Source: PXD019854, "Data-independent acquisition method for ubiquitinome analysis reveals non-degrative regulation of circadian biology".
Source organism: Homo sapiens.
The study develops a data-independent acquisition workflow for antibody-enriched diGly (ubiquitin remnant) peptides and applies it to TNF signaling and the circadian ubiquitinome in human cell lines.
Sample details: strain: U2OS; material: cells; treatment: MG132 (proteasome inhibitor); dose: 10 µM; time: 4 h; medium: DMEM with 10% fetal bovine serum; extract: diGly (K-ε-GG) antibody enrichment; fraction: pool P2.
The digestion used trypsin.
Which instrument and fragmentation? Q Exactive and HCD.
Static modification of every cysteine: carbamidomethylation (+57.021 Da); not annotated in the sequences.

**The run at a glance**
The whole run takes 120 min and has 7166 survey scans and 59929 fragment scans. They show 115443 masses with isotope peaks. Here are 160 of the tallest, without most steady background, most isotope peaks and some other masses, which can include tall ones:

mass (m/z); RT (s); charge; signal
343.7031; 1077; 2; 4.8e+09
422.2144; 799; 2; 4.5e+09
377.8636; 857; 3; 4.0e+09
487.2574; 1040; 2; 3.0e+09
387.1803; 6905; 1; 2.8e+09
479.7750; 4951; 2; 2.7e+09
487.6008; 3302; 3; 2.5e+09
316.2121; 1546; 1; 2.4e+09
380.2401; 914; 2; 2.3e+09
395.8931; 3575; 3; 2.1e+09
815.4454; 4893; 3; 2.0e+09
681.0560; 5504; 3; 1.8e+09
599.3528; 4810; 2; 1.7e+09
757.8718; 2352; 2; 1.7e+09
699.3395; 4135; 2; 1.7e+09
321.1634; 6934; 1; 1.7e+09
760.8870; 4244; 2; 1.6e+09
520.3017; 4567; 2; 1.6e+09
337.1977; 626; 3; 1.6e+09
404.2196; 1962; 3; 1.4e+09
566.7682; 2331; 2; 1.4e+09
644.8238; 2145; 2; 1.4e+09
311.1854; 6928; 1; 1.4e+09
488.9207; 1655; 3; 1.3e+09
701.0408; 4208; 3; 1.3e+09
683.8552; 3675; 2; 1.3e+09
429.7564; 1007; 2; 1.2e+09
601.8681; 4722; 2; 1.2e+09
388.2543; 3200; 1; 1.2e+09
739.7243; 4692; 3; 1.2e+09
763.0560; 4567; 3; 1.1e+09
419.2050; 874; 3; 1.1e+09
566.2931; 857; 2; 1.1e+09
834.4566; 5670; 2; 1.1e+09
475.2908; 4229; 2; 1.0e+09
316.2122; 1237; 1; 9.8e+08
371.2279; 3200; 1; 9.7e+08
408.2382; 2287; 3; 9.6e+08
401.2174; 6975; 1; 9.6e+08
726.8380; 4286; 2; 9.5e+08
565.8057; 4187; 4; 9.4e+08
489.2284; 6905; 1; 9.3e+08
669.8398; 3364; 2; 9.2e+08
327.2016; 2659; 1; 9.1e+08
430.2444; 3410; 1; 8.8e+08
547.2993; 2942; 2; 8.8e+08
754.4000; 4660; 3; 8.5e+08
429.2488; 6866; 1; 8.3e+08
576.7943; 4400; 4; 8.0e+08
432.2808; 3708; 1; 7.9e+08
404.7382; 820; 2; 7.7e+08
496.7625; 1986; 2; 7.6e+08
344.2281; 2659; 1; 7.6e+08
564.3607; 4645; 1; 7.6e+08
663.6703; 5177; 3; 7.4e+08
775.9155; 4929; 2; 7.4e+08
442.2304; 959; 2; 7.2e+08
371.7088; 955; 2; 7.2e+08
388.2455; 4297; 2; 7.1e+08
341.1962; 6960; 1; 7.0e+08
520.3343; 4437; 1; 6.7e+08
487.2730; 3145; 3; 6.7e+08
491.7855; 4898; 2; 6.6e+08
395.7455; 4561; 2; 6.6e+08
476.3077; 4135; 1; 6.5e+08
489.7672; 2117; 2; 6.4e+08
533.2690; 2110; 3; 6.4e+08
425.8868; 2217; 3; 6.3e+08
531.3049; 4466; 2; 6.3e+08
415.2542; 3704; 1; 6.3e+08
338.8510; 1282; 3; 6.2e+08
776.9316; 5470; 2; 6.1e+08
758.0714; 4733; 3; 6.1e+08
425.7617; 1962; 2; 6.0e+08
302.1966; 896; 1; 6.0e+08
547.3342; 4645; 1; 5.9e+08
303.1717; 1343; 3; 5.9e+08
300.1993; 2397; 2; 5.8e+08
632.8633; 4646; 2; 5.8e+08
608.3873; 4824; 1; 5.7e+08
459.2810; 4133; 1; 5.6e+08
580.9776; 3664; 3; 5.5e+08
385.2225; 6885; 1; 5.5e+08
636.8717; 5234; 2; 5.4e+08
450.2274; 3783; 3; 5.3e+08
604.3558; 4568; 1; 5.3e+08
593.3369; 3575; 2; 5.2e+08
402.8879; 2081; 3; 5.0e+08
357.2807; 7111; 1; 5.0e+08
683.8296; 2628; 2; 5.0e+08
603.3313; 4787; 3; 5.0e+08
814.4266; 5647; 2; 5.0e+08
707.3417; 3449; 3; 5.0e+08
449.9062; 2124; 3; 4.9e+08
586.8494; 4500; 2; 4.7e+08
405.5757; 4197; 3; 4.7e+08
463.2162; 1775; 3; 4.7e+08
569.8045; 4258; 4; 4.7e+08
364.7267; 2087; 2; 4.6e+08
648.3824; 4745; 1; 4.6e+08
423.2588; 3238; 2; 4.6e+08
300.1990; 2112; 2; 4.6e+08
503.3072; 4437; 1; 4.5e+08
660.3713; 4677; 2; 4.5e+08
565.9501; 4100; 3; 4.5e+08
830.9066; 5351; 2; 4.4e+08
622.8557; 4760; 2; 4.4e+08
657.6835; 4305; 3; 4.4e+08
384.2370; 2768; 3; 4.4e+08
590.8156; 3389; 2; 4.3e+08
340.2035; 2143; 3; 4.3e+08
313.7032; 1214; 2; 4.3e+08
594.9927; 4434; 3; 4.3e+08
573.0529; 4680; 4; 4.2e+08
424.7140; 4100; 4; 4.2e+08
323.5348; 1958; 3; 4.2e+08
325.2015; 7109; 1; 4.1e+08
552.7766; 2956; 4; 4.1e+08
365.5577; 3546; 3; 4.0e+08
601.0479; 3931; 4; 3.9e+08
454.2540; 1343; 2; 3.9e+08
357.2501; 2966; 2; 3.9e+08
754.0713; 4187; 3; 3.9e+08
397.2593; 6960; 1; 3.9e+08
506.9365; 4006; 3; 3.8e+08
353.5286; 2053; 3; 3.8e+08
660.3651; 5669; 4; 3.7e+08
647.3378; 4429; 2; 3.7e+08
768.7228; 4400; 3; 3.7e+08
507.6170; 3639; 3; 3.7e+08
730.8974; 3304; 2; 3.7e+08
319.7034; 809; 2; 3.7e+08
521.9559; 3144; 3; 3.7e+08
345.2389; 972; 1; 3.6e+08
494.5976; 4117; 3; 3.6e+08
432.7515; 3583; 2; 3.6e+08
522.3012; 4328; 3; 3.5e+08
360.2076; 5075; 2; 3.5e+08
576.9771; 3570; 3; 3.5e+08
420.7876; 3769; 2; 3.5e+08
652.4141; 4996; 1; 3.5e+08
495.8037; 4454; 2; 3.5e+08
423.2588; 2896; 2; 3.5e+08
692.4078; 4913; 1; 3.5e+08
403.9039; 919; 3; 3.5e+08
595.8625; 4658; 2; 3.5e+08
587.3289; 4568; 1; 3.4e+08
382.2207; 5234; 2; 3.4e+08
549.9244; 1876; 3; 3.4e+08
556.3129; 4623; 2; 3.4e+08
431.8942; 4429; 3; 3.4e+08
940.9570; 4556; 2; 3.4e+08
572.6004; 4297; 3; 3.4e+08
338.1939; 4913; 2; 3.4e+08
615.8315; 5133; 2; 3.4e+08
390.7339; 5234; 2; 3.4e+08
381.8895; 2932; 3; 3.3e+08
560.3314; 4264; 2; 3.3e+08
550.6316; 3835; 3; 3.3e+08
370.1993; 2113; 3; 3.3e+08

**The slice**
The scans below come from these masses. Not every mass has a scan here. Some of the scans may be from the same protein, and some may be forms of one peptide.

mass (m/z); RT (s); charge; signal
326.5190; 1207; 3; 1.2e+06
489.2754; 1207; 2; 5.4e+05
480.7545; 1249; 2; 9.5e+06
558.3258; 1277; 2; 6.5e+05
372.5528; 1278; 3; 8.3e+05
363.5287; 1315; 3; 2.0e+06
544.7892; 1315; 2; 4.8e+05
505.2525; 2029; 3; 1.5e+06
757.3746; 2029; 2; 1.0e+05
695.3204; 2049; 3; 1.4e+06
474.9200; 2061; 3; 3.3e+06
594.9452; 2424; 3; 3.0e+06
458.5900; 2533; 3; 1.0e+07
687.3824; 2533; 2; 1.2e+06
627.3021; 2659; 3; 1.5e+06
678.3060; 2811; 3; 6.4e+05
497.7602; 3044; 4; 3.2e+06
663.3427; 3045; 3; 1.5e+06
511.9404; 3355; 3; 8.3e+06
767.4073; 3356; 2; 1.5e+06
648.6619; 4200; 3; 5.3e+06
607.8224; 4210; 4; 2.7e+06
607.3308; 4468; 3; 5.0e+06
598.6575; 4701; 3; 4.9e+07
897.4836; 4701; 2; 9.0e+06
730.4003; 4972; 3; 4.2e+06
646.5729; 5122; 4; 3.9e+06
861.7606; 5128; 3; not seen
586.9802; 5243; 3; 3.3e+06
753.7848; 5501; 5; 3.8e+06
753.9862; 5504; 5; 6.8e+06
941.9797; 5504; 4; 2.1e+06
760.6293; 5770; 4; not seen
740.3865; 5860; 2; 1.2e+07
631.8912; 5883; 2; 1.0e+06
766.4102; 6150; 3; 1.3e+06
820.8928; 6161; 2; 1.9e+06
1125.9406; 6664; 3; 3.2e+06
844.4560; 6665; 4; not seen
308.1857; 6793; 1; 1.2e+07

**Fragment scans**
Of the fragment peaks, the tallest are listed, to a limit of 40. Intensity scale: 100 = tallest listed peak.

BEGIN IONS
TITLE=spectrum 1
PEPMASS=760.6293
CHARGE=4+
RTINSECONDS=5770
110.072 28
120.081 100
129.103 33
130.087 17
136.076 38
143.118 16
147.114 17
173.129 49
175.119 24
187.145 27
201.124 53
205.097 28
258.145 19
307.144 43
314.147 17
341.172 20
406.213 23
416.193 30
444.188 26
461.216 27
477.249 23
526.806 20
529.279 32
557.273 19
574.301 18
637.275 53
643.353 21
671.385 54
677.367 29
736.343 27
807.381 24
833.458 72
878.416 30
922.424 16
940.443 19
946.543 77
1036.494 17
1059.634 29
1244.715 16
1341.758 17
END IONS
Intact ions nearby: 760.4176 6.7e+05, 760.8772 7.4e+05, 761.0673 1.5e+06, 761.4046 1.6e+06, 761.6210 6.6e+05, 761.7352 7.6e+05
Fragment ions: 120.081 (imm(F)) | 129.103 (y1-18) | 130.087 (y1-17) | 147.114 (y1) | 173.129 (SL-28 internal) | 201.124 (SL internal) | 205.097 (FG internal) | 307.144 (y2) | 314.147 (GANA internal) | 406.213 (y3) | 416.193 (b3) | 477.249 (y4) | 677.367 (y6) | 833.458 (y8) | 946.543 (y9) | 1059.634 (y10) | 1244.715 (y12)
Best hit: [+42.0106]-MIEMDGTENKSK[+114.0429]FGANAILGVSLAVCK
Confidence in the match: tentative
Other possibilities: [+42.0106]-MIEMDGTENK[+114.0429]SKFGANAILGVSLAVCK - tentative
Localization is not certain.
Source protein: Alpha-enolase (ENO1, P06733)

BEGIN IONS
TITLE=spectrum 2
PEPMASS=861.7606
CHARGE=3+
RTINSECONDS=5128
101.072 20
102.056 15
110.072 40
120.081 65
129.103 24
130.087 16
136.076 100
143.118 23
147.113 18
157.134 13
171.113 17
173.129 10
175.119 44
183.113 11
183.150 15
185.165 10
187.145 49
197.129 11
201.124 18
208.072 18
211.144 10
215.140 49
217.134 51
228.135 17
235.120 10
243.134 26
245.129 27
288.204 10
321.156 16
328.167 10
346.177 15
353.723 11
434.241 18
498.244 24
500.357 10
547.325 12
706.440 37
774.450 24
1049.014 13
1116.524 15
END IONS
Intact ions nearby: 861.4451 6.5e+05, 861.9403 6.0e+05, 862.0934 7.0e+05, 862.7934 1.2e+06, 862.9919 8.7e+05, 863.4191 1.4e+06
Fragment ions: 101.072 (imm(Q)) | 102.056 (imm(E)) | 110.072 (imm(H)) | 120.081 (imm(F)) | 136.076 (imm(Y)) | 175.119 (y1) | 215.140 (a2) | 243.134 (b2) | 328.167 (PFT-18 internal) | 346.177 (PFT internal) | 498.244 (y4) | 1049.014 (y17^2) | 1116.524 (y9)
Best hit: IEPFTTYFLNLQGGK[+114.0429]FDHADR
Confidence in the match: fairly confident
Source protein: Lipopolysaccharide-responsive and beige-like anchor protein (LRBA, P50851)

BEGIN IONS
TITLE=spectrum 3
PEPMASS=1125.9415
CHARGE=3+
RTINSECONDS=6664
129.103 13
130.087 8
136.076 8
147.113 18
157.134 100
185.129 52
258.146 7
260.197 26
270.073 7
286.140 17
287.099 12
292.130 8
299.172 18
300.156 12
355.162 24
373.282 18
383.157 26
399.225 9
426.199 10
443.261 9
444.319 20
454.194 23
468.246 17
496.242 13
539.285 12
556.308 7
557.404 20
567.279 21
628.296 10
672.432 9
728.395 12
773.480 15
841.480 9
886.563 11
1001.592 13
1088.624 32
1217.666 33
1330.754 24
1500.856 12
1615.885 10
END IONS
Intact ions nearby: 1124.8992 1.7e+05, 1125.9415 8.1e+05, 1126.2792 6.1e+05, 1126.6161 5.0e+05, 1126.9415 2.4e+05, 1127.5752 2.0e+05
Fragment ions: 129.103 (y1-18) | 130.087 (y1-17) | 136.076 (imm(Y)) | 147.113 (y1) | 157.134 (a2) | 185.129 (b2) | 260.197 (y2) | 286.140 (N[+0.9840]GL internal) | 287.099 (NN[+0.9840]G internal) | 292.130 (YQ internal) | 299.172 (b3) | 300.156 (DLA internal) | 373.282 (y3) | 399.225 (N[+0.9840]GLL internal) | 443.261 (LK[+114.0429]S internal) | 444.319 (y4) | 454.194 (b5-17) | 557.404 (y5) | 567.279 (b6-17) | 672.432 (y6) | 773.480 (y7) | 886.563 (y8) | 1001.592 (y9) | 1088.624 (y10) | 1217.666 (y11) | 1330.754 (y12) | 1500.856 (y14) | 1615.885 (y15)
Best hit: AINN[+0.9840]GLLDTYQLK[+114.0429]SLDGLLESDLTDLAILK picked at isotope +1
Confidence in the match: tentative
Other possibilities: AIN[+0.9840]NGLLDTYQLK[+114.0429]SLDGLLESDLTDLAILK picked at isotope +1 - tentative
Source protein: FAD-dependent oxidoreductase domain-containing protein 2 (FOXRED2, Q8IWF2)

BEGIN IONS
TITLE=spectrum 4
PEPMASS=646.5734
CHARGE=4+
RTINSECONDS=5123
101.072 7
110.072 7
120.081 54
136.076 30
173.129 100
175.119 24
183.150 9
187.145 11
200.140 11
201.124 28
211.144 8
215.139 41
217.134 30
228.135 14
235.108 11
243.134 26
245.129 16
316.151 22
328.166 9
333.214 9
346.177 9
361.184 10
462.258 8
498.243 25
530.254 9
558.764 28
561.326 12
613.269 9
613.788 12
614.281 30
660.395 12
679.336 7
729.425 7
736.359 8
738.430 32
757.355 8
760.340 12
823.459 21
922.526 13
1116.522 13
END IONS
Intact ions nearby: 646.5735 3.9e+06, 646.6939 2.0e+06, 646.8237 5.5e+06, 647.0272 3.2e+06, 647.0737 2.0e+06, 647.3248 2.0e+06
The same neutral mass as scan 2, in a different charge state and at about the same time. The peaks in common include that scan's b2, y1, y4 and y9.
Fragment ions: 101.072 (imm(Q)) | 110.072 (imm(H)) | 120.081 (imm(F)) | 136.076 (imm(Y)) | 175.119 (y1) | 200.140 (LN-28 internal) | 215.139 (a2) | 217.134 (PF-28 internal) | 228.135 (LN internal) | 243.134 (b2) | 245.129 (PF internal) | 328.166 (PFT-18 internal) | 346.177 (PFT internal) | 361.184 (y3) | 498.243 (y4) | 530.254 (y8^2) | 558.764 (y9^2) | 613.269 (y5) | 613.788 (y10-18^2) | 614.281 (y10-17^2) | 679.336 (y11^2) | 736.359 (y12^2) | 757.355 (PFTTYF internal) | 760.340 (y6) | 1116.522 (y9)
Best hit: IEPFTTYFLNLQGGK[+114.0429]FDHADR
Confidence in the match: confident
Source protein: Lipopolysaccharide-responsive and beige-like anchor protein (LRBA, P50851)

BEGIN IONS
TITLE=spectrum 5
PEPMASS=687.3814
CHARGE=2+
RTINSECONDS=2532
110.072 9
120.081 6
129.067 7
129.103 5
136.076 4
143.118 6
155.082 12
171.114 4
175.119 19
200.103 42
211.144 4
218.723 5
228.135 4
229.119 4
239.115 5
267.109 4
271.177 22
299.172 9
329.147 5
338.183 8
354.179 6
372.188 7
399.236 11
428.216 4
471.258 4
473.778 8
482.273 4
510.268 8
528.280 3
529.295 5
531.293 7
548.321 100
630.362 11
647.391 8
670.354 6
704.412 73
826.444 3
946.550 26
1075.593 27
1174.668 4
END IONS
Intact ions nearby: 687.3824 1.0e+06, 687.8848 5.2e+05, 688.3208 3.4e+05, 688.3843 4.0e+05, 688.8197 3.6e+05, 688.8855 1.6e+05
Fragment ions: 129.067 (b2) | 136.076 (imm(Y)) | 143.118 (AV-28 internal) | 171.114 (AV internal) | 175.119 (y1) | 200.103 (b3) | 211.144 (PL internal) | 228.135 (GAV internal) | 229.119 (VE internal) | 271.177 (a4) | 299.172 (b4) | 338.183 (y2) | 354.179 (EK[+114.0429]-18 internal) | 372.188 (EK[+114.0429] internal) | 399.236 (K[+114.0429]GV internal) | 428.216 (b5) | 471.258 (VEK[+114.0429] internal) | 473.778 (y7^2) | 528.280 (VEK[+114.0429]G internal) | 529.295 (y8-18^2) | 531.293 (y4-17) | 548.321 (y4) | 630.362 (y5-17) | 647.391 (y5) | 670.354 (b6) | 704.412 (y6) | 826.444 (b8) | 946.550 (y7) | 1075.593 (y8) | 1174.668 (y9)
Best hit: AGAVEK[+114.0429]GVPLYR
Confidence in the match: confident
Source protein: Alpha-enolase (ENO1, P06733)

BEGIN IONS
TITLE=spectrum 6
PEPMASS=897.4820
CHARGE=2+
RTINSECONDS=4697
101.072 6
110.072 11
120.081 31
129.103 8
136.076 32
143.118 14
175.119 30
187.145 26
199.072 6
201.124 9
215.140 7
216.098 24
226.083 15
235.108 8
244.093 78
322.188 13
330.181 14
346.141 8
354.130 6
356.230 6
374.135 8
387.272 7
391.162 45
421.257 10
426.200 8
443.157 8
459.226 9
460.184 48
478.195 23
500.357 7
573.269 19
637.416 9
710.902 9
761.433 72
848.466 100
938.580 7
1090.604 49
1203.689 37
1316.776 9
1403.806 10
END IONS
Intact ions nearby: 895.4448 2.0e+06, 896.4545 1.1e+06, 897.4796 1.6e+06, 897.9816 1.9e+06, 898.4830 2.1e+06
Fragment ions: 120.081 (imm(F)) | 175.119 (y1) | 201.124 (SI internal) | 216.098 (a2) | 226.083 (b2-18) | 235.108 (FS internal) | 244.093 (b2) | 322.188 (y2) | 330.181 (K[+114.0429]S internal) | 356.230 (LK[+114.0429] internal) | 374.135 (b3-17) | 391.162 (b3) | 421.257 (y3) | 460.184 (b4-18) | 478.195 (b4) | 573.269 (b5-18) | 761.433 (y7) | 848.466 (y8) | 1090.604 (y9) | 1203.689 (y10) | 1316.776 (y11) | 1403.806 (y12)
Best hit: NEFSILK[+114.0429]SPGSVVFR
Confidence in the match: confident
Source protein: Renin receptor (ATP6AP2, O75787)

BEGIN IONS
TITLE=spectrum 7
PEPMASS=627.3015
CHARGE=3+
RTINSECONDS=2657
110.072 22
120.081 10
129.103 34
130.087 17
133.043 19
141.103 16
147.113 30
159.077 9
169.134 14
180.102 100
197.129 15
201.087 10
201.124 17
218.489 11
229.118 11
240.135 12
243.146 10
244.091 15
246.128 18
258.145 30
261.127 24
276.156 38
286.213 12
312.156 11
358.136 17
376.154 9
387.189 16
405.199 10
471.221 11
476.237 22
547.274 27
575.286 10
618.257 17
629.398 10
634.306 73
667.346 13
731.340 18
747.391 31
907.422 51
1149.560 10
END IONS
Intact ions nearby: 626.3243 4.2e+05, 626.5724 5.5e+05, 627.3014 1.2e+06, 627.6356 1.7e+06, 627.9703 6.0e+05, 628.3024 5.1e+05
Fragment ions: 129.103 (y1-18) | 130.087 (y1-17) | 133.043 (imm(C(cam))) | 147.113 (y1) | 159.077 (SA internal) | 197.129 (b2-64) | 201.087 (AE internal) | 201.124 (LS internal) | 258.145 (y2-18) | 261.127 (b2) | 276.156 (y2) | 312.156 (b3-64) | 358.136 (DQN internal) | 376.154 (b3) | 387.189 (y3-18) | 405.199 (y3) | 471.221 (DQNL internal) | 476.237 (y4) | 547.274 (y5) | 575.286 (y9^2) | 618.257 (b5) | 634.306 (y6) | 667.346 (b6-64) | 731.340 (b6) | 747.391 (y7) | 907.422 (y8) | 1149.560 (y9)
Best hit: LM[+15.9949]DQNLK[+114.0429]CLSAAEEK
Confidence in the match: confident
Source protein: Isoform 2 of Tropomyosin alpha-3 chain (TPM3, P06753-2) (or a close relative)

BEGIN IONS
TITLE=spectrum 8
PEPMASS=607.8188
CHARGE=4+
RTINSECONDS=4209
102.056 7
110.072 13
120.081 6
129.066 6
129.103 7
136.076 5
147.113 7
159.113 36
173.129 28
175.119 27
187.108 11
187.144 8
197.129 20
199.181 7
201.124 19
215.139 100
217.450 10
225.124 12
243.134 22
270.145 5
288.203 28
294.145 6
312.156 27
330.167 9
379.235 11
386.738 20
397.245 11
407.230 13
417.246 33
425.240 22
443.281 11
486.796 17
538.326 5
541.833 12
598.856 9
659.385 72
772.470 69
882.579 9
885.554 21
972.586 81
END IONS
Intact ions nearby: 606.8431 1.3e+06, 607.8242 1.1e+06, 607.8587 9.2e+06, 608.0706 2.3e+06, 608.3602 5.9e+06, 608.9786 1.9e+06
Fragment ions: none made
Best hit: unidentified

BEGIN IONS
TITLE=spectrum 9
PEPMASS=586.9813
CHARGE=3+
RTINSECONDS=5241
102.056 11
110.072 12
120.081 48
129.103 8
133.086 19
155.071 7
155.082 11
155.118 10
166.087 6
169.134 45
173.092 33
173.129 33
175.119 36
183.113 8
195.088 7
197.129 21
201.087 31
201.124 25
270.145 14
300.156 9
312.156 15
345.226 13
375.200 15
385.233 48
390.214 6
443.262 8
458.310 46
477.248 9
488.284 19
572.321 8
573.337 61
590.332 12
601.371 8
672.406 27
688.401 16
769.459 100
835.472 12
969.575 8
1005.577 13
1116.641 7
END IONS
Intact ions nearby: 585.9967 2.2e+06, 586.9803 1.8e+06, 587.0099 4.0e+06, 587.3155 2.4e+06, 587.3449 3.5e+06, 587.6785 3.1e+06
Fragment ions: 102.056 (imm(E)) | 110.072 (imm(H)) | 120.081 (imm(F)) | 173.092 (a2) | 175.119 (y1) | 201.087 (b2) | 300.156 (b3) | 375.200 (y3) | 488.284 (y4) | 601.371 (y5) | 688.401 (y6) | 835.472 (y7) | 1005.577 (y9)
Best hit: AEVM[+15.9949]LGHGLFSLLAER
Confidence in the match: confident
Source protein: Lipopolysaccharide-responsive and beige-like anchor protein (LRBA, P50851)

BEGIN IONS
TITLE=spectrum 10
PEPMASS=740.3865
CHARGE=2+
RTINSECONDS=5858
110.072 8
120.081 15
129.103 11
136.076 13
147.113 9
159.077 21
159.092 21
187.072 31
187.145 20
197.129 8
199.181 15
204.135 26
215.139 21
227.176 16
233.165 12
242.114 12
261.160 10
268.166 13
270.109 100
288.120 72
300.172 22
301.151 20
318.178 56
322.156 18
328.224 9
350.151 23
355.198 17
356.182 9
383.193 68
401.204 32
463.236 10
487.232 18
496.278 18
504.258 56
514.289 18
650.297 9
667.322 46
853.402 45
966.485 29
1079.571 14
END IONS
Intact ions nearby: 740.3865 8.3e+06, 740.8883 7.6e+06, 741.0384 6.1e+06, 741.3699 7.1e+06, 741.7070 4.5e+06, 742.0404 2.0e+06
Fragment ions: 129.103 (y1-18) | 136.076 (imm(Y)) | 147.113 (y1) | 159.077 (a2) | 159.092 (imm(W)) | 187.072 (b2) | 187.145 (TL-28 internal) | 197.129 (TL-18 internal) | 199.181 (LL-28 internal) | 204.135 (y2) | 215.139 (TL internal) | 227.176 (LL internal) | 270.109 (b3-18) | 288.120 (b3) | 300.172 (LW internal) | 301.151 (y3-17) | 318.178 (y3) | 322.156 (WY-28 internal) | 328.224 (TLL internal) | 350.151 (WY internal) | 383.193 (b4-18) | 401.204 (b4) | 463.236 (LWY internal) | 487.232 (y4-17) | 496.278 (b5-18) | 504.258 (y4) | 514.289 (b5) | 650.297 (y5-17) | 667.322 (y5) | 853.402 (y6) | 966.485 (y7) | 1079.571 (y8)
Best hit: DATLLLWYWNGK
Confidence in the match: confident
Source protein: Lipopolysaccharide-responsive and beige-like anchor protein (LRBA, P50851)

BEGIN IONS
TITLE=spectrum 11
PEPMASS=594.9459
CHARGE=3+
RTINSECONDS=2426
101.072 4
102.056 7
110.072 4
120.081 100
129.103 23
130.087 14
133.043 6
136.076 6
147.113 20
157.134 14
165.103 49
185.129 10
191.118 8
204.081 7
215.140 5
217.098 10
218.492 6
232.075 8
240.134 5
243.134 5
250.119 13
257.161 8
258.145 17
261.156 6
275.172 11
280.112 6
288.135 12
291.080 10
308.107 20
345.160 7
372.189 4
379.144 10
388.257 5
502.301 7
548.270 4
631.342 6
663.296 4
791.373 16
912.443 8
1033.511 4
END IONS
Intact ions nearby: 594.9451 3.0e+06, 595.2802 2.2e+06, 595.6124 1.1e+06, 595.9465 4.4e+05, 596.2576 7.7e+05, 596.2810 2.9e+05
Fragment ions: 102.056 (imm(E)) | 129.103 (y1-18) | 130.087 (y1-17) | 147.113 (y1) | 261.156 (y2) | 372.189 (y3-18) | 548.270 (y5) | 663.296 (y6)
Best hit: IDK[+114.0429]LM[+15.9949]IEM[+15.9949]DGTENK
Confidence in the match: fairly confident
Source protein: Alpha-enolase (ENO1, P06733)

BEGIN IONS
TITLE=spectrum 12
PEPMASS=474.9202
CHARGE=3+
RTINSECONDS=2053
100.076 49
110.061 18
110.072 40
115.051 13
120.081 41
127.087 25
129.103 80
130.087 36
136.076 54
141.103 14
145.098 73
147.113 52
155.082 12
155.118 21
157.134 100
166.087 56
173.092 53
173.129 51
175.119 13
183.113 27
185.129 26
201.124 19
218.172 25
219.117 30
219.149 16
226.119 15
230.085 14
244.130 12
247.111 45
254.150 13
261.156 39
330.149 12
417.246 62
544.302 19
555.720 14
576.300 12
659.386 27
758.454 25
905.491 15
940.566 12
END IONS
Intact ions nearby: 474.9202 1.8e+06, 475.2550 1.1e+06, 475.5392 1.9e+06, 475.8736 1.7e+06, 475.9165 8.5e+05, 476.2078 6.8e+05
Fragment ions: 129.103 (y1-18) | 130.087 (y1-17) | 145.098 (a2) | 147.113 (y1) | 155.082 (b2-18) | 173.092 (b2) | 244.130 (y2-17) | 254.150 (b3-18) | 261.156 (y2) | 417.246 (y4) | 544.302 (y9-64^2) | 576.300 (y9^2) | 659.386 (y5) | 758.454 (y6) | 905.491 (y7)
Best hit: ATVM[+15.9949]VM[+15.9949]VK[+114.0429]GVNK
Confidence in the match: confident
Source protein: Renin receptor (ATP6AP2, O75787)

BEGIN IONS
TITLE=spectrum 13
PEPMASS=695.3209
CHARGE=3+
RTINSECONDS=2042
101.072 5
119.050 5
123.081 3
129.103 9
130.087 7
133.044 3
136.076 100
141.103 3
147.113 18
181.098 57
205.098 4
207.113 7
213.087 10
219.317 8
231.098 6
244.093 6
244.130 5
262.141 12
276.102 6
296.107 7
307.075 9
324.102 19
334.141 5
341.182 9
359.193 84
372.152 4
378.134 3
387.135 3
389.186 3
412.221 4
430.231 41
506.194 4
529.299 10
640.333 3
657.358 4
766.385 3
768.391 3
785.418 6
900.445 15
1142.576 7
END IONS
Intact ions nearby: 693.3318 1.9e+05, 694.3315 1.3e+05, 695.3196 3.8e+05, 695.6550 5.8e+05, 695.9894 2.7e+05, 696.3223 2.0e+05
Fragment ions: 101.072 (imm(Q)) | 129.103 (y1-18) | 130.087 (y1-17) | 133.044 (imm(C(cam))) | 136.076 (imm(Y)) | 147.113 (y1) | 213.087 (PD internal) | 231.098 (TE internal) | 244.093 (DQ internal) | 244.130 (y2-18) | 262.141 (y2) | 276.102 (M[+15.9949]Q internal) | 296.107 (a2) | 324.102 (b2) | 341.182 (y3-18) | 359.193 (y3) | 372.152 (DQQ internal) | 378.134 (TEM[+15.9949] internal) | 389.186 (M[+15.9949]QL internal) | 412.221 (y4-18) | 430.231 (y4) | 506.194 (TEM[+15.9949]Q internal) | 529.299 (y5) | 640.333 (y6-17) | 657.358 (y6) | 768.391 (y7-17) | 785.418 (y7) | 900.445 (y8) | 1142.576 (y9)
Best hit: YCTEM[+15.9949]QLK[+114.0429]DQQVAPDK
Confidence in the match: confident
Source protein: TBC1 domain family member 16 (TBC1D16, Q8TBP0)

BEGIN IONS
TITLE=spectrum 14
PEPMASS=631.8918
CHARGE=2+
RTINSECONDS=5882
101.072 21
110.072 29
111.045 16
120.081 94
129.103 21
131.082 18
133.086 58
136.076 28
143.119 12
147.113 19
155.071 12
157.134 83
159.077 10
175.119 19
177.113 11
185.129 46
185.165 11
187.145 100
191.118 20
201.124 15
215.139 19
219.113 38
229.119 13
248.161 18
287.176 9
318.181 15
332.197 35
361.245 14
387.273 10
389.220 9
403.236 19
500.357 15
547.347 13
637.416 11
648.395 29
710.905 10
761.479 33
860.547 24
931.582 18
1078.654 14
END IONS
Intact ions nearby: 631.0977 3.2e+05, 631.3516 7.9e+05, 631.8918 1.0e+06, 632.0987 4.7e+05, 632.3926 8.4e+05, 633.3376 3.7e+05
Fragment ions: 120.081 (imm(F)) | 129.103 (y1-18) | 147.113 (y1) | 157.134 (a2) | 185.129 (b2) | 187.145 (LT-28 internal) | 191.118 (FA-28 internal) | 215.139 (LT internal) | 219.113 (FA internal) | 248.161 (y2) | 318.181 (FAV internal) | 332.197 (b3) | 361.245 (y3) | 403.236 (b4) | 547.347 (y5) | 648.395 (y6) | 761.479 (y7) | 860.547 (y8) | 931.582 (y9) | 1078.654 (y10)
Best hit: AIFAVLTSVLTK
Confidence in the match: confident
Source protein: General transcription factor 3C polypeptide 3 (GTF3C3, Q9Y5Q9)

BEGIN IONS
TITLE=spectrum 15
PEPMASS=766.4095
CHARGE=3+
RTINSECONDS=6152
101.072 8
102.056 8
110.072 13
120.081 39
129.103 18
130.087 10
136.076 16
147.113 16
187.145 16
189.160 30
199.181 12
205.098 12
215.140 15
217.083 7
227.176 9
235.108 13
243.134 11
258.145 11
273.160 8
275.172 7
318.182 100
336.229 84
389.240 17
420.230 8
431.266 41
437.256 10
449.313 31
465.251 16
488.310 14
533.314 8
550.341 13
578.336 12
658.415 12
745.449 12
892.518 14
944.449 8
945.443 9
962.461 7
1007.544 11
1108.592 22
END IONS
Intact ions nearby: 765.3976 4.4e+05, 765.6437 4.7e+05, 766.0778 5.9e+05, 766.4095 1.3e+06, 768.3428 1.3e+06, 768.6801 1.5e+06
Fragment ions: 101.072 (a1) | 102.056 (imm(E)) | 120.081 (imm(F)) | 129.103 (y1-18) | 130.087 (y1-17) | 136.076 (imm(Y)) | 147.113 (y1) | 258.145 (y2-18) | 389.240 (y3) | 488.310 (y4) | 658.415 (y6) | 745.449 (y7) | 892.518 (y8) | 944.449 (b7-18) | 945.443 (b7-17) | 962.461 (b7) | 1007.544 (y9) | 1108.592 (y10)
Best hit: QYDK[+114.0429]ALEIITDFSGIVLEK picked at isotope +1
Confidence in the match: confident
Source protein: General transcription factor 3C polypeptide 3 (GTF3C3, Q9Y5Q9)

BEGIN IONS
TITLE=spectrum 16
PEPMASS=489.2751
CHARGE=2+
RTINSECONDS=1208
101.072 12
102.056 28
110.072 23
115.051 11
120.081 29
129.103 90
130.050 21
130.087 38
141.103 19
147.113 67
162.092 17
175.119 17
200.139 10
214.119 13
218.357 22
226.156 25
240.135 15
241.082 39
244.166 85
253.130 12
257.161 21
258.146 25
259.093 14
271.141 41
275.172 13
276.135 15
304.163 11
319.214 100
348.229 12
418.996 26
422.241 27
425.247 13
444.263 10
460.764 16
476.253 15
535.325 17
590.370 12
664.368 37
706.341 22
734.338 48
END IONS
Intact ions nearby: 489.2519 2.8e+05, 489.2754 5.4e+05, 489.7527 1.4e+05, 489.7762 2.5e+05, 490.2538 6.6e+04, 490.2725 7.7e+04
Fragment ions: 101.072 (imm(Q)) | 102.056 (imm(E)) | 120.081 (imm(F)) | 129.103 (y1-18) | 130.087 (y1-17) | 147.113 (y1) | 257.161 (y2-18) | 258.146 (y2-17) | 275.172 (y2) | 422.241 (y3) | 535.325 (y4) | 664.368 (y5)
Best hit: AK[+114.0429]EIFQK
Confidence in the match: confident
Source protein: Poly [ADP-ribose] polymerase 2 (PARP2, Q9UGN5)

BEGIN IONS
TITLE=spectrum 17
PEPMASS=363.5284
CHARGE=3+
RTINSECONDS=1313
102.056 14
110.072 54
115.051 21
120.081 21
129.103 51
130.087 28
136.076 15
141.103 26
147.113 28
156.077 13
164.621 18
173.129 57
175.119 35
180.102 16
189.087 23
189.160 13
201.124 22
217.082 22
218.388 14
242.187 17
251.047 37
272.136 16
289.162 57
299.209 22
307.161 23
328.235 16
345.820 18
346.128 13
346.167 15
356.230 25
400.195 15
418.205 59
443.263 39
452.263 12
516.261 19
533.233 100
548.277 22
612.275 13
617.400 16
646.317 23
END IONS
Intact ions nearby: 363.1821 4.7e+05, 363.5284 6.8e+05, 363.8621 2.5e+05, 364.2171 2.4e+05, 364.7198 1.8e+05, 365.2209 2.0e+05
Fragment ions: 102.056 (imm(E)) | 175.119 (y1) | 272.136 (y2-17) | 289.162 (y2) | 328.235 (a2) | 356.230 (b2) | 400.195 (y3-18) | 418.205 (y3) | 443.263 (b3) | 533.233 (y4) | 646.317 (y5)
Best hit: K[+114.0429]LSLDENR
Confidence in the match: confident
Source protein: X-ray radiation resistance-associated protein 1 (XRRA1, Q6P2D8)

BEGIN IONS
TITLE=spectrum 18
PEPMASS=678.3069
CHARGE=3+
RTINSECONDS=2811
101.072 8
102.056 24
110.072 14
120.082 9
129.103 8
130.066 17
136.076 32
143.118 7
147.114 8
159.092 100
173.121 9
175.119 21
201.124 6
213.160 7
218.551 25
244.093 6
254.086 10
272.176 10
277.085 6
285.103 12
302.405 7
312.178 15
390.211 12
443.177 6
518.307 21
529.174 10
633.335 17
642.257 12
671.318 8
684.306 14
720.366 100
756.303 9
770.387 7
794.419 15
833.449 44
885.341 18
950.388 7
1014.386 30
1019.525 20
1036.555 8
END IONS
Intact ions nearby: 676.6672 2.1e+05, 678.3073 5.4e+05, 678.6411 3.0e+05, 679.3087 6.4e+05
Fragment ions: 102.056 (imm(E)) | 110.072 (imm(H)) | 159.092 (imm(W)) | 175.119 (y1) | 201.124 (IS internal) | 244.093 (NE internal) | 285.103 (b2) | 443.177 (b7^2) | 518.307 (y3) | 529.174 (b4) | 633.335 (y4) | 642.257 (b5) | 720.366 (y5) | 756.303 (b6) | 833.449 (y6) | 885.341 (b7) | 950.388 (b8-64) | 1014.386 (b8) | 1019.525 (y7)
Best hit: M[+15.9949]HEDINEEWISDK[+114.0429]TR
Confidence in the match: confident
Source protein: NADH-ubiquinone oxidoreductase 75 kDa subunit, mitochondrial (NDUFS1, P28331)

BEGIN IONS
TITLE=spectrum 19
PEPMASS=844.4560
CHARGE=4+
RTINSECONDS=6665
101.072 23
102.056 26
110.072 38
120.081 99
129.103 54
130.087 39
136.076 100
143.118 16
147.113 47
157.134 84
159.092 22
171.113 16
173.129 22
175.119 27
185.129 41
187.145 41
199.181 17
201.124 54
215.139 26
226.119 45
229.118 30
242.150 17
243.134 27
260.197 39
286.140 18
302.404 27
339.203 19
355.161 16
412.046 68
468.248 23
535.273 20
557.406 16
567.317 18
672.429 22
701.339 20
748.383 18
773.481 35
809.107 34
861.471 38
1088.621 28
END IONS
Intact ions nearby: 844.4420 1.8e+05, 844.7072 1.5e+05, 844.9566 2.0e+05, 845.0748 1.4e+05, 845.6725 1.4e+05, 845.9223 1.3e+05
Fragment ions: 101.072 (imm(Q)) | 102.056 (imm(E)) | 129.103 (y1-18) | 130.087 (y1-17) | 136.076 (imm(Y)) | 147.113 (y1) | 157.134 (a2) | 185.129 (b2) | 187.145 (y3^2) | 260.197 (y2) | 286.140 (N[+0.9840]GL internal) | 557.406 (y5) | 672.429 (y6) | 773.481 (y7) | 1088.621 (y10)
Best hit: AINN[+0.9840]GLLDTYQLK[+114.0429]SLDGLLESDLTDLAILK
Confidence in the match: leaning
Other possibilities: AIN[+0.9840]NGLLDTYQLK[+114.0429]SLDGLLESDLTDLAILK - doubtful
Source protein: FAD-dependent oxidoreductase domain-containing protein 2 (FOXRED2, Q8IWF2)

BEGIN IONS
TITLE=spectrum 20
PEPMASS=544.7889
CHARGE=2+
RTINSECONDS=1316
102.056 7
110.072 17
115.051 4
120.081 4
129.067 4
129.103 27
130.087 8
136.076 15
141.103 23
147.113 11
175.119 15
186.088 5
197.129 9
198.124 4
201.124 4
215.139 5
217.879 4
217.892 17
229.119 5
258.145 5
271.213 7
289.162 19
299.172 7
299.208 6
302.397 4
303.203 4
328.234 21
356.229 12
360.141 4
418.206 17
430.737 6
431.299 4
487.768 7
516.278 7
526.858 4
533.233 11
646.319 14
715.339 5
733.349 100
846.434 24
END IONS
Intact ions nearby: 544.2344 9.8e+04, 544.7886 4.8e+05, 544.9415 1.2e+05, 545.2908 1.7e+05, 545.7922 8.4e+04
The same neutral mass as scan 17, in a different charge state and at about the same time. Recurring here: scan 17's b2, y1, y2, y3, y4 and y5.
Fragment ions: 102.056 (imm(E)) | 175.119 (y1) | 201.124 (LS internal) | 229.119 (LD internal) | 289.162 (y2) | 328.234 (a2) | 356.229 (b2) | 418.206 (y3) | 533.233 (y4) | 646.319 (y5) | 715.339 (y6-18) | 733.349 (y6) | 846.434 (y7)
Best hit: K[+114.0429]LSLDENR
Confidence in the match: confident
Source protein: X-ray radiation resistance-associated protein 1 (XRRA1, Q6P2D8)

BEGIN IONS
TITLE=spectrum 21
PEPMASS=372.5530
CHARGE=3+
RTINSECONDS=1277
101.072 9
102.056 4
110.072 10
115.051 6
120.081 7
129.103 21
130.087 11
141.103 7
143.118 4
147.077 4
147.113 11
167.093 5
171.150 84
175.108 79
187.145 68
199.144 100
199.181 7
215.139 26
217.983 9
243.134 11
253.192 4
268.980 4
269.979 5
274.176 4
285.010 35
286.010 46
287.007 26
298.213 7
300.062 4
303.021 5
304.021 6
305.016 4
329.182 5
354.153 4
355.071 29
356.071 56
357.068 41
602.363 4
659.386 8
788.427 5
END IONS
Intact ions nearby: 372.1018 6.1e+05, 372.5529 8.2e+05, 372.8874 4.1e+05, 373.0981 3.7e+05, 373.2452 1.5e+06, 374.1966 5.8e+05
Fragment ions: 101.072 (imm(Q)) | 102.056 (imm(E)) | 129.103 (y1-18) | 130.087 (y1-17) | 147.113 (y1) | 187.145 (a2) | 215.139 (b2) | 329.182 (y3-17) | 659.386 (y5) | 788.427 (y6)
Best hit: TILEAK[+114.0429]QAK
Confidence in the match: confident
Source protein: Renin receptor (ATP6AP2, O75787)

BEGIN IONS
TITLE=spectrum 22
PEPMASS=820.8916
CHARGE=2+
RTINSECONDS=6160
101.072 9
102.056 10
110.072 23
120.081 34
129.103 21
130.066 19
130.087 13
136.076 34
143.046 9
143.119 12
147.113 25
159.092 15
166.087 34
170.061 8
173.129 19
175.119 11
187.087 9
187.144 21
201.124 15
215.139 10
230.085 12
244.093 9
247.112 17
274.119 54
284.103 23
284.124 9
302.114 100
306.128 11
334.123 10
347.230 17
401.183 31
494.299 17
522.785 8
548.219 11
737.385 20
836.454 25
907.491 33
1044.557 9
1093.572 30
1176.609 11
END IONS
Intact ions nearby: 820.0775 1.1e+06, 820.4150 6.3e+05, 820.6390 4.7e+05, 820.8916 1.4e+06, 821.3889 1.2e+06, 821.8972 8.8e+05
Fragment ions: 102.056 (imm(E)) | 120.081 (imm(F)) | 129.103 (y1-18) | 130.087 (y1-17) | 147.113 (y1) | 159.092 (imm(W)) | 173.129 (SL-28 internal) | 201.124 (SL internal) | 244.093 (NE internal) | 247.112 (VM[+15.9949] internal) | 274.119 (a2) | 284.103 (b2-18) | 302.114 (b2) | 306.128 (M[+15.9949]W-28 internal) | 334.123 (M[+15.9949]W internal) | 347.230 (y3) | 401.183 (b3) | 494.299 (y4) | 548.219 (b4) | 737.385 (y6) | 836.454 (y7) | 907.491 (y8) | 1093.572 (y9) | 1176.609 (y10-64)
Best hit: DWVM[+15.9949]WAVNEFSLK
Confidence in the match: confident
Source protein: Protein C-ets-1 (ETS1, P14921)

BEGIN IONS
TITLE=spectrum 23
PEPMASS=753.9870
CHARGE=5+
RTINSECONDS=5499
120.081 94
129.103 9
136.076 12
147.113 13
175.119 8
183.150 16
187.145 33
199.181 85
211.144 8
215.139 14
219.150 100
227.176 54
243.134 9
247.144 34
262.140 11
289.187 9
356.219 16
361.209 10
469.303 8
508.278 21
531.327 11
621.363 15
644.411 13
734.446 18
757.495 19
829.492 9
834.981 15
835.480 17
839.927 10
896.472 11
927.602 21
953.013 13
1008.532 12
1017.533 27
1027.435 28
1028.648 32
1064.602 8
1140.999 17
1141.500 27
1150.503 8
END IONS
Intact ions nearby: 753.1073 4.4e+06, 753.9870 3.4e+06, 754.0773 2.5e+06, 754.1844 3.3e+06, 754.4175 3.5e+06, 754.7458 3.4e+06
Fragment ions: 120.081 (imm(F)) | 129.103 (y1-18) | 147.113 (y1) | 183.150 (PL-28 internal) | 187.145 (LT-28 internal) | 199.181 (II-28 internal) | 211.144 (PL internal) | 215.139 (LT internal) | 219.150 (a2) | 227.176 (II internal) | 243.134 (IE internal) | 247.144 (b2) | 289.187 (y3) | 531.327 (y4) | 644.411 (y5) | 757.495 (y6) | 927.602 (y8) | 1028.648 (y9) | 1141.500 (b20-18^2) | 1150.503 (b20^2)
Best hit: FVSAIEGM[+15.9949]HPNQEDHETFVDINPLTGIILK[+114.0429]AAK picked at isotope +1
Confidence in the match: leaning
Source protein: Lysosome membrane protein 2 (SCARB2, Q14108), if the peptide is right

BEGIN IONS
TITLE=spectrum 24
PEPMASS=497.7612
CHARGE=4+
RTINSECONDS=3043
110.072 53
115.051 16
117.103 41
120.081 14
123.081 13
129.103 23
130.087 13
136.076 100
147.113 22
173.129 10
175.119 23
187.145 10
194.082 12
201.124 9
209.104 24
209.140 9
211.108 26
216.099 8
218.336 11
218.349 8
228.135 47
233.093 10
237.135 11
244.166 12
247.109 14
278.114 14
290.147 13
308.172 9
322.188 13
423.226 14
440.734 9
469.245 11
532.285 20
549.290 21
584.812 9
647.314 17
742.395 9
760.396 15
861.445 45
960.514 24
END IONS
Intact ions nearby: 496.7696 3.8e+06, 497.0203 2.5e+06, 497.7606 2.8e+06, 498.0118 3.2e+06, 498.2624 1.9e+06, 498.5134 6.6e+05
Fragment ions: 110.072 (imm(H)) | 136.076 (imm(Y)) | 173.129 (VT-28 internal) | 175.119 (y1) | 201.124 (VT internal) | 209.104 (AH internal) | 209.140 (HV-28 internal) | 211.108 (b2-17) | 216.099 (NT internal) | 228.135 (b2) | 237.135 (HV internal) | 278.114 (YN internal) | 290.147 (y2) | 308.172 (AHV internal) | 322.188 (IAH internal) | 532.285 (y3) | 549.290 (y8^2) | 584.812 (y9^2) | 647.314 (y4) | 742.395 (y12^2) | 760.396 (y5) | 861.445 (y6) | 960.514 (y7)
Best hit: VQYNTTIAHVTLDK[+114.0429]DR
Confidence in the match: confident
Source protein: FAD-dependent oxidoreductase domain-containing protein 2 (FOXRED2, Q8IWF2)

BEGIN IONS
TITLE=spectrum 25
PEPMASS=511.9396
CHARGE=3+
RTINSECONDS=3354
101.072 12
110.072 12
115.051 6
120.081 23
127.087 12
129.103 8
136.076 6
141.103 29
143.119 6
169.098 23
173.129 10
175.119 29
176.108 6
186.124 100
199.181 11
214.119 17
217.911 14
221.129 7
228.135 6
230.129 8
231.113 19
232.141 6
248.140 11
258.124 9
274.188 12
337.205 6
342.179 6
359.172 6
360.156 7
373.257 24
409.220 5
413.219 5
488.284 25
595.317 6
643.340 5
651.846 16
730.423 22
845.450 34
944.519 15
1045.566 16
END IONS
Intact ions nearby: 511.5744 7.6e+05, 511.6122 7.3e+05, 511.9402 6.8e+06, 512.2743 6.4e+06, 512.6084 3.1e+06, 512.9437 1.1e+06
Fragment ions: 101.072 (imm(Q)) | 120.081 (imm(F)) | 175.119 (y1) | 186.124 (a2) | 214.119 (b2) | 228.135 (VQ internal) | 274.188 (y2) | 342.179 (b3) | 373.257 (y3) | 488.284 (y4) | 651.846 (y10-18^2) | 730.423 (y5) | 845.450 (y6) | 944.519 (y7) | 1045.566 (y8)
Best hit: NVQFTVDK[+114.0429]DVVR
Confidence in the match: confident
Source protein: TBC1 domain family member 16 (TBC1D16, Q8TBP0)

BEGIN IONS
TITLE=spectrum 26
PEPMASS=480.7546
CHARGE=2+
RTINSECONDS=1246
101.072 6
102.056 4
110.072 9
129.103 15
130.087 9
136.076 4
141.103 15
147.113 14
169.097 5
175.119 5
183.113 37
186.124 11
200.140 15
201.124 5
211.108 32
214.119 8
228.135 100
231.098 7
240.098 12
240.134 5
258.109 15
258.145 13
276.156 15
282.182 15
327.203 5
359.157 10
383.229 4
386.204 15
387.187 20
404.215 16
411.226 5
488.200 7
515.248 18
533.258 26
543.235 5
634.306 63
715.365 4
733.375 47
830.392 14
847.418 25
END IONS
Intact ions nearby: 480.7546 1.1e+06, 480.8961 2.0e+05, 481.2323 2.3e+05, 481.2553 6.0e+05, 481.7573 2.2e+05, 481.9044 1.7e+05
Fragment ions: 101.072 (imm(Q)) | 102.056 (imm(E)) | 129.103 (y1-18) | 130.087 (y1-17) | 147.113 (y1) | 183.113 (VT-18 internal) | 186.124 (NV-28 internal) | 200.140 (a2) | 201.124 (VT internal) | 211.108 (b2-17) | 214.119 (NV internal) | 228.135 (b2) | 231.098 (TE internal) | 240.098 (EQ-18 internal) | 258.109 (EQ internal) | 258.145 (y2-18) | 276.156 (y2) | 327.203 (b3) | 359.157 (TEQ internal) | 386.204 (y3-18) | 387.187 (y3-17) | 404.215 (y3) | 411.226 (b4-17) | 488.200 (TEQE internal) | 515.248 (y4-18) | 533.258 (y4) | 634.306 (y5) | 715.365 (y6-18) | 733.375 (y6) | 830.392 (y7-17) | 847.418 (y7)
Best hit: LNVTEQEK
Confidence in the match: confident
Source protein: Alpha-enolase (ENO1, P06733)

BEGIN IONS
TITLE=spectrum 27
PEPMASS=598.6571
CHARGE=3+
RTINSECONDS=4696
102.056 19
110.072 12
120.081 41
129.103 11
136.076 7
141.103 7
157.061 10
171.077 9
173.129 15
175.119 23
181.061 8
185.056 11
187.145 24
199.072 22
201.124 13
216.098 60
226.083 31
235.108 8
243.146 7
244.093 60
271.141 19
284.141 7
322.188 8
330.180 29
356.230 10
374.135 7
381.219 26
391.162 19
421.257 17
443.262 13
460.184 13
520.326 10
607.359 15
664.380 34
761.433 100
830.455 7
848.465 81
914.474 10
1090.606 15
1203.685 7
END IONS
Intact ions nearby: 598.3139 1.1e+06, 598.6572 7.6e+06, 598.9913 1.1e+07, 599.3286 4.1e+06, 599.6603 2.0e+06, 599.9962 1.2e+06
The same neutral mass as scan 6, at another charge and at about the same time. Recurring here: scan 6's b3, y1, y2, y3, y7, y8, y9 and y10.
Fragment ions: 102.056 (imm(E)) | 120.081 (imm(F)) | 173.129 (SI-28 internal) | 175.119 (y1) | 201.124 (SI internal) | 216.098 (a2) | 226.083 (b2-18) | 235.108 (FS internal) | 244.093 (b2) | 322.188 (y2) | 330.180 (K[+114.0429]S internal) | 356.230 (LK[+114.0429] internal) | 374.135 (b3-17) | 381.219 (y7^2) | 391.162 (b3) | 421.257 (y3) | 443.262 (LK[+114.0429]S internal) | 460.184 (b4-18) | 520.326 (y4) | 607.359 (y5) | 664.380 (y6) | 761.433 (y7) | 830.455 (y8-18) | 848.465 (y8) | 1090.606 (y9) | 1203.685 (y10)
Best hit: NEFSILK[+114.0429]SPGSVVFR
Confidence in the match: confident
Source protein: Renin receptor (ATP6AP2, O75787)

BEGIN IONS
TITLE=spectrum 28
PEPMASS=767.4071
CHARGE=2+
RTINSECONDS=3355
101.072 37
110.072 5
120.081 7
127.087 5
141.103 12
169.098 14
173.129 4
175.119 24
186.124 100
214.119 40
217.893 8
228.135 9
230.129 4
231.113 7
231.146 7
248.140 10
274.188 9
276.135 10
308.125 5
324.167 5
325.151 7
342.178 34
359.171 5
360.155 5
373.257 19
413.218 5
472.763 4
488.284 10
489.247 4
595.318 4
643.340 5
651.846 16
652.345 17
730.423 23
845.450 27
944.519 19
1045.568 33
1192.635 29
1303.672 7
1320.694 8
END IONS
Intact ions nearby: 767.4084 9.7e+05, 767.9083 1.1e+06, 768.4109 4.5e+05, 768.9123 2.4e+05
The same neutral mass as scan 25, at another charge and at about the same time. Recurring here: that scan's y1, y2, y3, y4, y5, y6, y7 and y8.
Fragment ions: 101.072 (imm(Q)) | 120.081 (imm(F)) | 175.119 (y1) | 186.124 (a2) | 214.119 (b2) | 228.135 (VQ internal) | 248.140 (QF-28 internal) | 274.188 (y2) | 276.135 (QF internal) | 324.167 (b3-18) | 325.151 (b3-17) | 342.178 (b3) | 373.257 (y3) | 472.763 (y7^2) | 488.284 (y4) | 489.247 (b4) | 651.846 (y10-18^2) | 652.345 (y10-18^2 M+1) | 730.423 (y5) | 845.450 (y6) | 944.519 (y7) | 1045.568 (y8) | 1192.635 (y9) | 1303.672 (y10-17) | 1320.694 (y10)
Best hit: NVQFTVDK[+114.0429]DVVR
Confidence in the match: confident
Source protein: TBC1 domain family member 16 (TBC1D16, Q8TBP0)

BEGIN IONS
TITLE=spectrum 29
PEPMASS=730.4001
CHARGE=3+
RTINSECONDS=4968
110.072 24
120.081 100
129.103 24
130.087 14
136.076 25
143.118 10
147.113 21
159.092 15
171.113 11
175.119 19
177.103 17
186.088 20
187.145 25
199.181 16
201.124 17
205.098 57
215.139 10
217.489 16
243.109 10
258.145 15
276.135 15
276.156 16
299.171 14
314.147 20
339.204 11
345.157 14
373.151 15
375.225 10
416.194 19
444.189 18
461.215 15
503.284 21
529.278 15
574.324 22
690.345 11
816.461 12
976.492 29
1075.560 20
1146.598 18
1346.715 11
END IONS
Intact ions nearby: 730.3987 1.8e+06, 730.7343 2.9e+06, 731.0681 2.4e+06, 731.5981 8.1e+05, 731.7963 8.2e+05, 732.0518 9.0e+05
Fragment ions: 120.081 (imm(F)) | 129.103 (y1-18) | 130.087 (y1-17) | 143.118 (LG-28 internal) | 147.113 (y1) | 171.113 (LG internal) | 177.103 (a2) | 186.088 (AN internal) | 201.124 (SL internal) | 205.098 (b2) | 243.109 (GAN internal) | 258.145 (y2-18) | 276.135 (b3) | 276.156 (y2) | 299.171 (NAI internal) | 314.147 (GANA internal) | 373.151 (b4-17) | 375.225 (y3) | 444.189 (b5-17) | 461.215 (b5) | 503.284 (y5) | 529.278 (y9-18^2) | 574.324 (y6) | 816.461 (y7) | 976.492 (y8) | 1075.560 (y9) | 1146.598 (y10) | 1346.715 (y12)
Best hit: FGANAILGVSLAVCK[+114.0429]AGAVEK
Confidence in the match: confident
Source protein: Alpha-enolase (ENO1, P06733)

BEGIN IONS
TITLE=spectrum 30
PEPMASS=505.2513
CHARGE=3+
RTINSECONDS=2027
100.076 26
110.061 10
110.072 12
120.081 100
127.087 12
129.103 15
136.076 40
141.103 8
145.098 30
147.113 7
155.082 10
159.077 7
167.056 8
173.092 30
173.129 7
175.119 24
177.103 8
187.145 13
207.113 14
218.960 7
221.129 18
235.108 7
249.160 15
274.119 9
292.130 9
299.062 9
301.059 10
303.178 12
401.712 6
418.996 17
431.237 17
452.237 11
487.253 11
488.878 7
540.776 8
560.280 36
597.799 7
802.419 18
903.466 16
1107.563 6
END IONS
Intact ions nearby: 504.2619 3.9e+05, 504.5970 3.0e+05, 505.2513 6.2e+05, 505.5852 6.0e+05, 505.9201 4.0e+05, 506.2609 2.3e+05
Fragment ions: 120.081 (imm(F)) | 145.098 (a2) | 155.082 (b2-18) | 173.092 (b2) | 175.119 (y1) | 207.113 (FS-28 internal) | 235.108 (FS internal) | 274.119 (FSG-18 internal) | 292.130 (FSG internal) | 303.178 (y2) | 401.712 (y5^2) | 431.237 (y3) | 452.237 (y6^2) | 560.280 (y4) | 597.799 (y9^2) | 802.419 (y5) | 903.466 (y6) | 1107.563 (y8)
Best hit: ATFSGFTK[+114.0429]EQQR
Confidence in the match: confident
Source protein: Protein C-ets-1 (ETS1, P14921)

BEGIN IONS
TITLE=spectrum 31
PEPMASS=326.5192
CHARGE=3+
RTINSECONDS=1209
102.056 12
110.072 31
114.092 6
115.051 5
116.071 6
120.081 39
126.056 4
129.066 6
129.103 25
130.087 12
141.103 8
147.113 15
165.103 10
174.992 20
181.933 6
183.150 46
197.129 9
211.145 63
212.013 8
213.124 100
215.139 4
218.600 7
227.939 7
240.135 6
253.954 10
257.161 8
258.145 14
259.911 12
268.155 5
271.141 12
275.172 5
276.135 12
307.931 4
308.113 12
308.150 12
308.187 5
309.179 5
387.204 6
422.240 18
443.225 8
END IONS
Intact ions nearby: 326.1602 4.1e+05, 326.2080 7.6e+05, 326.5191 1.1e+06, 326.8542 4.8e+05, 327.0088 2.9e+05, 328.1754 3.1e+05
Same neutral mass as scan 16, in a different charge state and at about the same time. Recurring here: that scan's y1, y2 and y3.
Fragment ions: 102.056 (imm(E)) | 120.081 (imm(F)) | 129.103 (y1-18) | 130.087 (y1-17) | 147.113 (y1) | 257.161 (y2-18) | 258.145 (y2-17) | 275.172 (y2) | 422.240 (y3) | 443.225 (b3)
Best hit: AK[+114.0429]EIFQK
Confidence in the match: fairly confident
Source protein: Poly [ADP-ribose] polymerase 2 (PARP2, Q9UGN5)

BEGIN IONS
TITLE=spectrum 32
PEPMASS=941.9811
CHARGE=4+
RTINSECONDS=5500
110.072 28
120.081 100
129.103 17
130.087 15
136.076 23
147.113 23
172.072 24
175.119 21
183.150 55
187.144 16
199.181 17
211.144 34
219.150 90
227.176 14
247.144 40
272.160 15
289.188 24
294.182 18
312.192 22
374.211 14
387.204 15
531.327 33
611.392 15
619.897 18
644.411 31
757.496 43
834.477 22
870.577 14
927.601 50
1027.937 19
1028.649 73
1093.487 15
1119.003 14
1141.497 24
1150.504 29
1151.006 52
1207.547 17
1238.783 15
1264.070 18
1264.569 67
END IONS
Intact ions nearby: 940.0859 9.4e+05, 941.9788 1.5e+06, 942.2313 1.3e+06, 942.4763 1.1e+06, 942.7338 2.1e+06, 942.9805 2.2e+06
Fragment ions: 110.072 (imm(H)) | 120.081 (imm(F)) | 129.103 (y1-18) | 130.087 (y1-17) | 147.113 (y1) | 183.150 (PL-28 internal) | 199.181 (II-28 internal) | 211.144 (PL internal) | 219.150 (a2) | 227.176 (II internal) | 247.144 (b2) | 272.160 (y3-17) | 289.188 (y3) | 294.182 (PLT-18 internal) | 312.192 (PLT internal) | 387.204 (b4-18) | 531.327 (y4) | 619.897 (y11^2) | 644.411 (y5) | 757.496 (y6) | 870.577 (y7) | 927.601 (y8) | 1028.649 (y9) | 1141.497 (b20-18^2) | 1150.504 (b20^2) | 1151.006 (b20^2 M+1) | 1238.783 (y11) | 1264.070 (b22^2)
Best hit: FVSAIEGM[+15.9949]HPNQEDHETFVDINPLTGIILK[+114.0429]AAK
Confidence in the match: fairly confident
Source protein: Lysosome membrane protein 2 (SCARB2, Q14108)

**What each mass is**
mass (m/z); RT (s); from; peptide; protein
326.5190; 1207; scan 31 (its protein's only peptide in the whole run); AK[+114.0429]EIFQK; PARP2 (rests on one peptide)
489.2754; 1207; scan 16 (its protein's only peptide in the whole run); AK[+114.0429]EIFQK; PARP2 (rests on one peptide)
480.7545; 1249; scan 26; LNVTEQEK; ENO1
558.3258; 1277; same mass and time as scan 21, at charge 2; TILEAK[+114.0429]QAK; ATP6AP2
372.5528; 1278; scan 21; TILEAK[+114.0429]QAK; ATP6AP2
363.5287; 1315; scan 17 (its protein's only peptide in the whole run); K[+114.0429]LSLDENR; XRRA1 (rests on one peptide)
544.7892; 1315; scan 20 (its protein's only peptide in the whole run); K[+114.0429]LSLDENR; XRRA1 (rests on one peptide)
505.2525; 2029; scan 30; ATFSGFTK[+114.0429]EQQR; ETS1
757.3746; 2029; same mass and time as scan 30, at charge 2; ATFSGFTK[+114.0429]EQQR; ETS1
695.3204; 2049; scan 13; YCTEM[+15.9949]QLK[+114.0429]DQQVAPDK; TBC1D16
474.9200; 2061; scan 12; ATVM[+15.9949]VM[+15.9949]VK[+114.0429]GVNK; ATP6AP2
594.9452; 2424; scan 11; IDK[+114.0429]LM[+15.9949]IEM[+15.9949]DGTENK; ENO1
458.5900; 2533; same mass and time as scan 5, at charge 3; AGAVEK[+114.0429]GVPLYR; ENO1
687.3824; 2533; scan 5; AGAVEK[+114.0429]GVPLYR; ENO1
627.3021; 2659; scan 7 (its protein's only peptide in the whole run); LM[+15.9949]DQNLK[+114.0429]CLSAAEEK; TPM3 (or a close relative) (rests on one peptide)
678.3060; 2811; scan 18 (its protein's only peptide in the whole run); M[+15.9949]HEDINEEWISDK[+114.0429]TR; NDUFS1 (rests on one peptide)
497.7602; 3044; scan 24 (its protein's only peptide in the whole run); VQYNTTIAHVTLDK[+114.0429]DR; FOXRED2 (rests on one peptide)
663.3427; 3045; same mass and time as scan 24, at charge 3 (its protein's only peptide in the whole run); VQYNTTIAHVTLDK[+114.0429]DR; FOXRED2 (rests on one peptide)
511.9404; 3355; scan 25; NVQFTVDK[+114.0429]DVVR; TBC1D16
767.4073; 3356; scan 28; NVQFTVDK[+114.0429]DVVR; TBC1D16
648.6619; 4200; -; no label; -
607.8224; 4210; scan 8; no label; -
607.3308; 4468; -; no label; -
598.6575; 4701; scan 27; NEFSILK[+114.0429]SPGSVVFR; ATP6AP2
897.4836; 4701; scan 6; NEFSILK[+114.0429]SPGSVVFR; ATP6AP2
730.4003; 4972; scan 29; FGANAILGVSLAVCK[+114.0429]AGAVEK; ENO1
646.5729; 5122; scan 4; IEPFTTYFLNLQGGK[+114.0429]FDHADR; LRBA
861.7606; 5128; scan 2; IEPFTTYFLNLQGGK[+114.0429]FDHADR; LRBA
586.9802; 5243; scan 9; AEVM[+15.9949]LGHGLFSLLAER; LRBA
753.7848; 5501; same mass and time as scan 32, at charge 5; FVSAIEGM[+15.9949]HPNQEDHETFVDINPLTGIILK[+114.0429]AAK; SCARB2
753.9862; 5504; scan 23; FVSAIEGM[+15.9949]HPNQEDHETFVDINPLTGIILK[+114.0429]AAK picked at isotope +1 (uncertain); SCARB2, if the peptide is right
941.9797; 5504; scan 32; FVSAIEGM[+15.9949]HPNQEDHETFVDINPLTGIILK[+114.0429]AAK; SCARB2
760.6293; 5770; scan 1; [+42.0106]-MIEMDGTENKSK[+114.0429]FGANAILGVSLAVCK (site uncertain); ENO1
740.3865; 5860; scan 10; DATLLLWYWNGK; LRBA
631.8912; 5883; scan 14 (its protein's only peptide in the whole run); AIFAVLTSVLTK; GTF3C3 (rests on one peptide)
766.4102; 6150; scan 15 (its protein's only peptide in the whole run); QYDK[+114.0429]ALEIITDFSGIVLEK picked at isotope +1; GTF3C3 (rests on one peptide)
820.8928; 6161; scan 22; DWVM[+15.9949]WAVNEFSLK; ETS1
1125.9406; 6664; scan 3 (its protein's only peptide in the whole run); AINN[+0.9840]GLLDTYQLK[+114.0429]SLDGLLESDLTDLAILK picked at isotope +1 (uncertain); FOXRED2 (rests on one peptide)
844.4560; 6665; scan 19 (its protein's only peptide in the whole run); AINN[+0.9840]GLLDTYQLK[+114.0429]SLDGLLESDLTDLAILK (uncertain); FOXRED2 (rests on one peptide)
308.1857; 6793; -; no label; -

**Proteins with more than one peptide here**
- Scans 1, 5, 11, 26 and 29: 5 peptides of Alpha-enolase (ENO1, P06733). These scans cover residues 82-132 of its 434 residues.
- Scans 2, 4, 9 and 10: 3 peptides of Lipopolysaccharide-responsive and beige-like anchor protein (LRBA, P50851). These scans cover residues 756-771, 2318-2338 and 2663-2674 of its 2863 residues.
- Scans 3, 19 and 24: 2 peptides of FAD-dependent oxidoreductase domain-containing protein 2 (FOXRED2, Q8IWF2). These scans cover residues 140-155 and 261-290 of its 684 residues.
- Scans 6, 12, 21 and 27: 3 peptides of Renin receptor (ATP6AP2, O75787). These scans cover residues 17-31, 74-85 and 279-287 of its 350 residues.
- Scans 13, 25 and 28: 2 peptides of TBC1 domain family member 16 (TBC1D16, Q8TBP0). These scans cover residues 354-369 and 483-494 of its 767 residues.
- Scans 14 and 15: 2 peptides of General transcription factor 3C polypeptide 3 (GTF3C3, Q9Y5Q9). These scans cover residues 341-359 and 611-622 of its 886 residues.
- Scans 22 and 30: 2 peptides of Protein C-ets-1 (ETS1, P14921). These scans cover residues 51-62 and 79-91 of its 441 residues.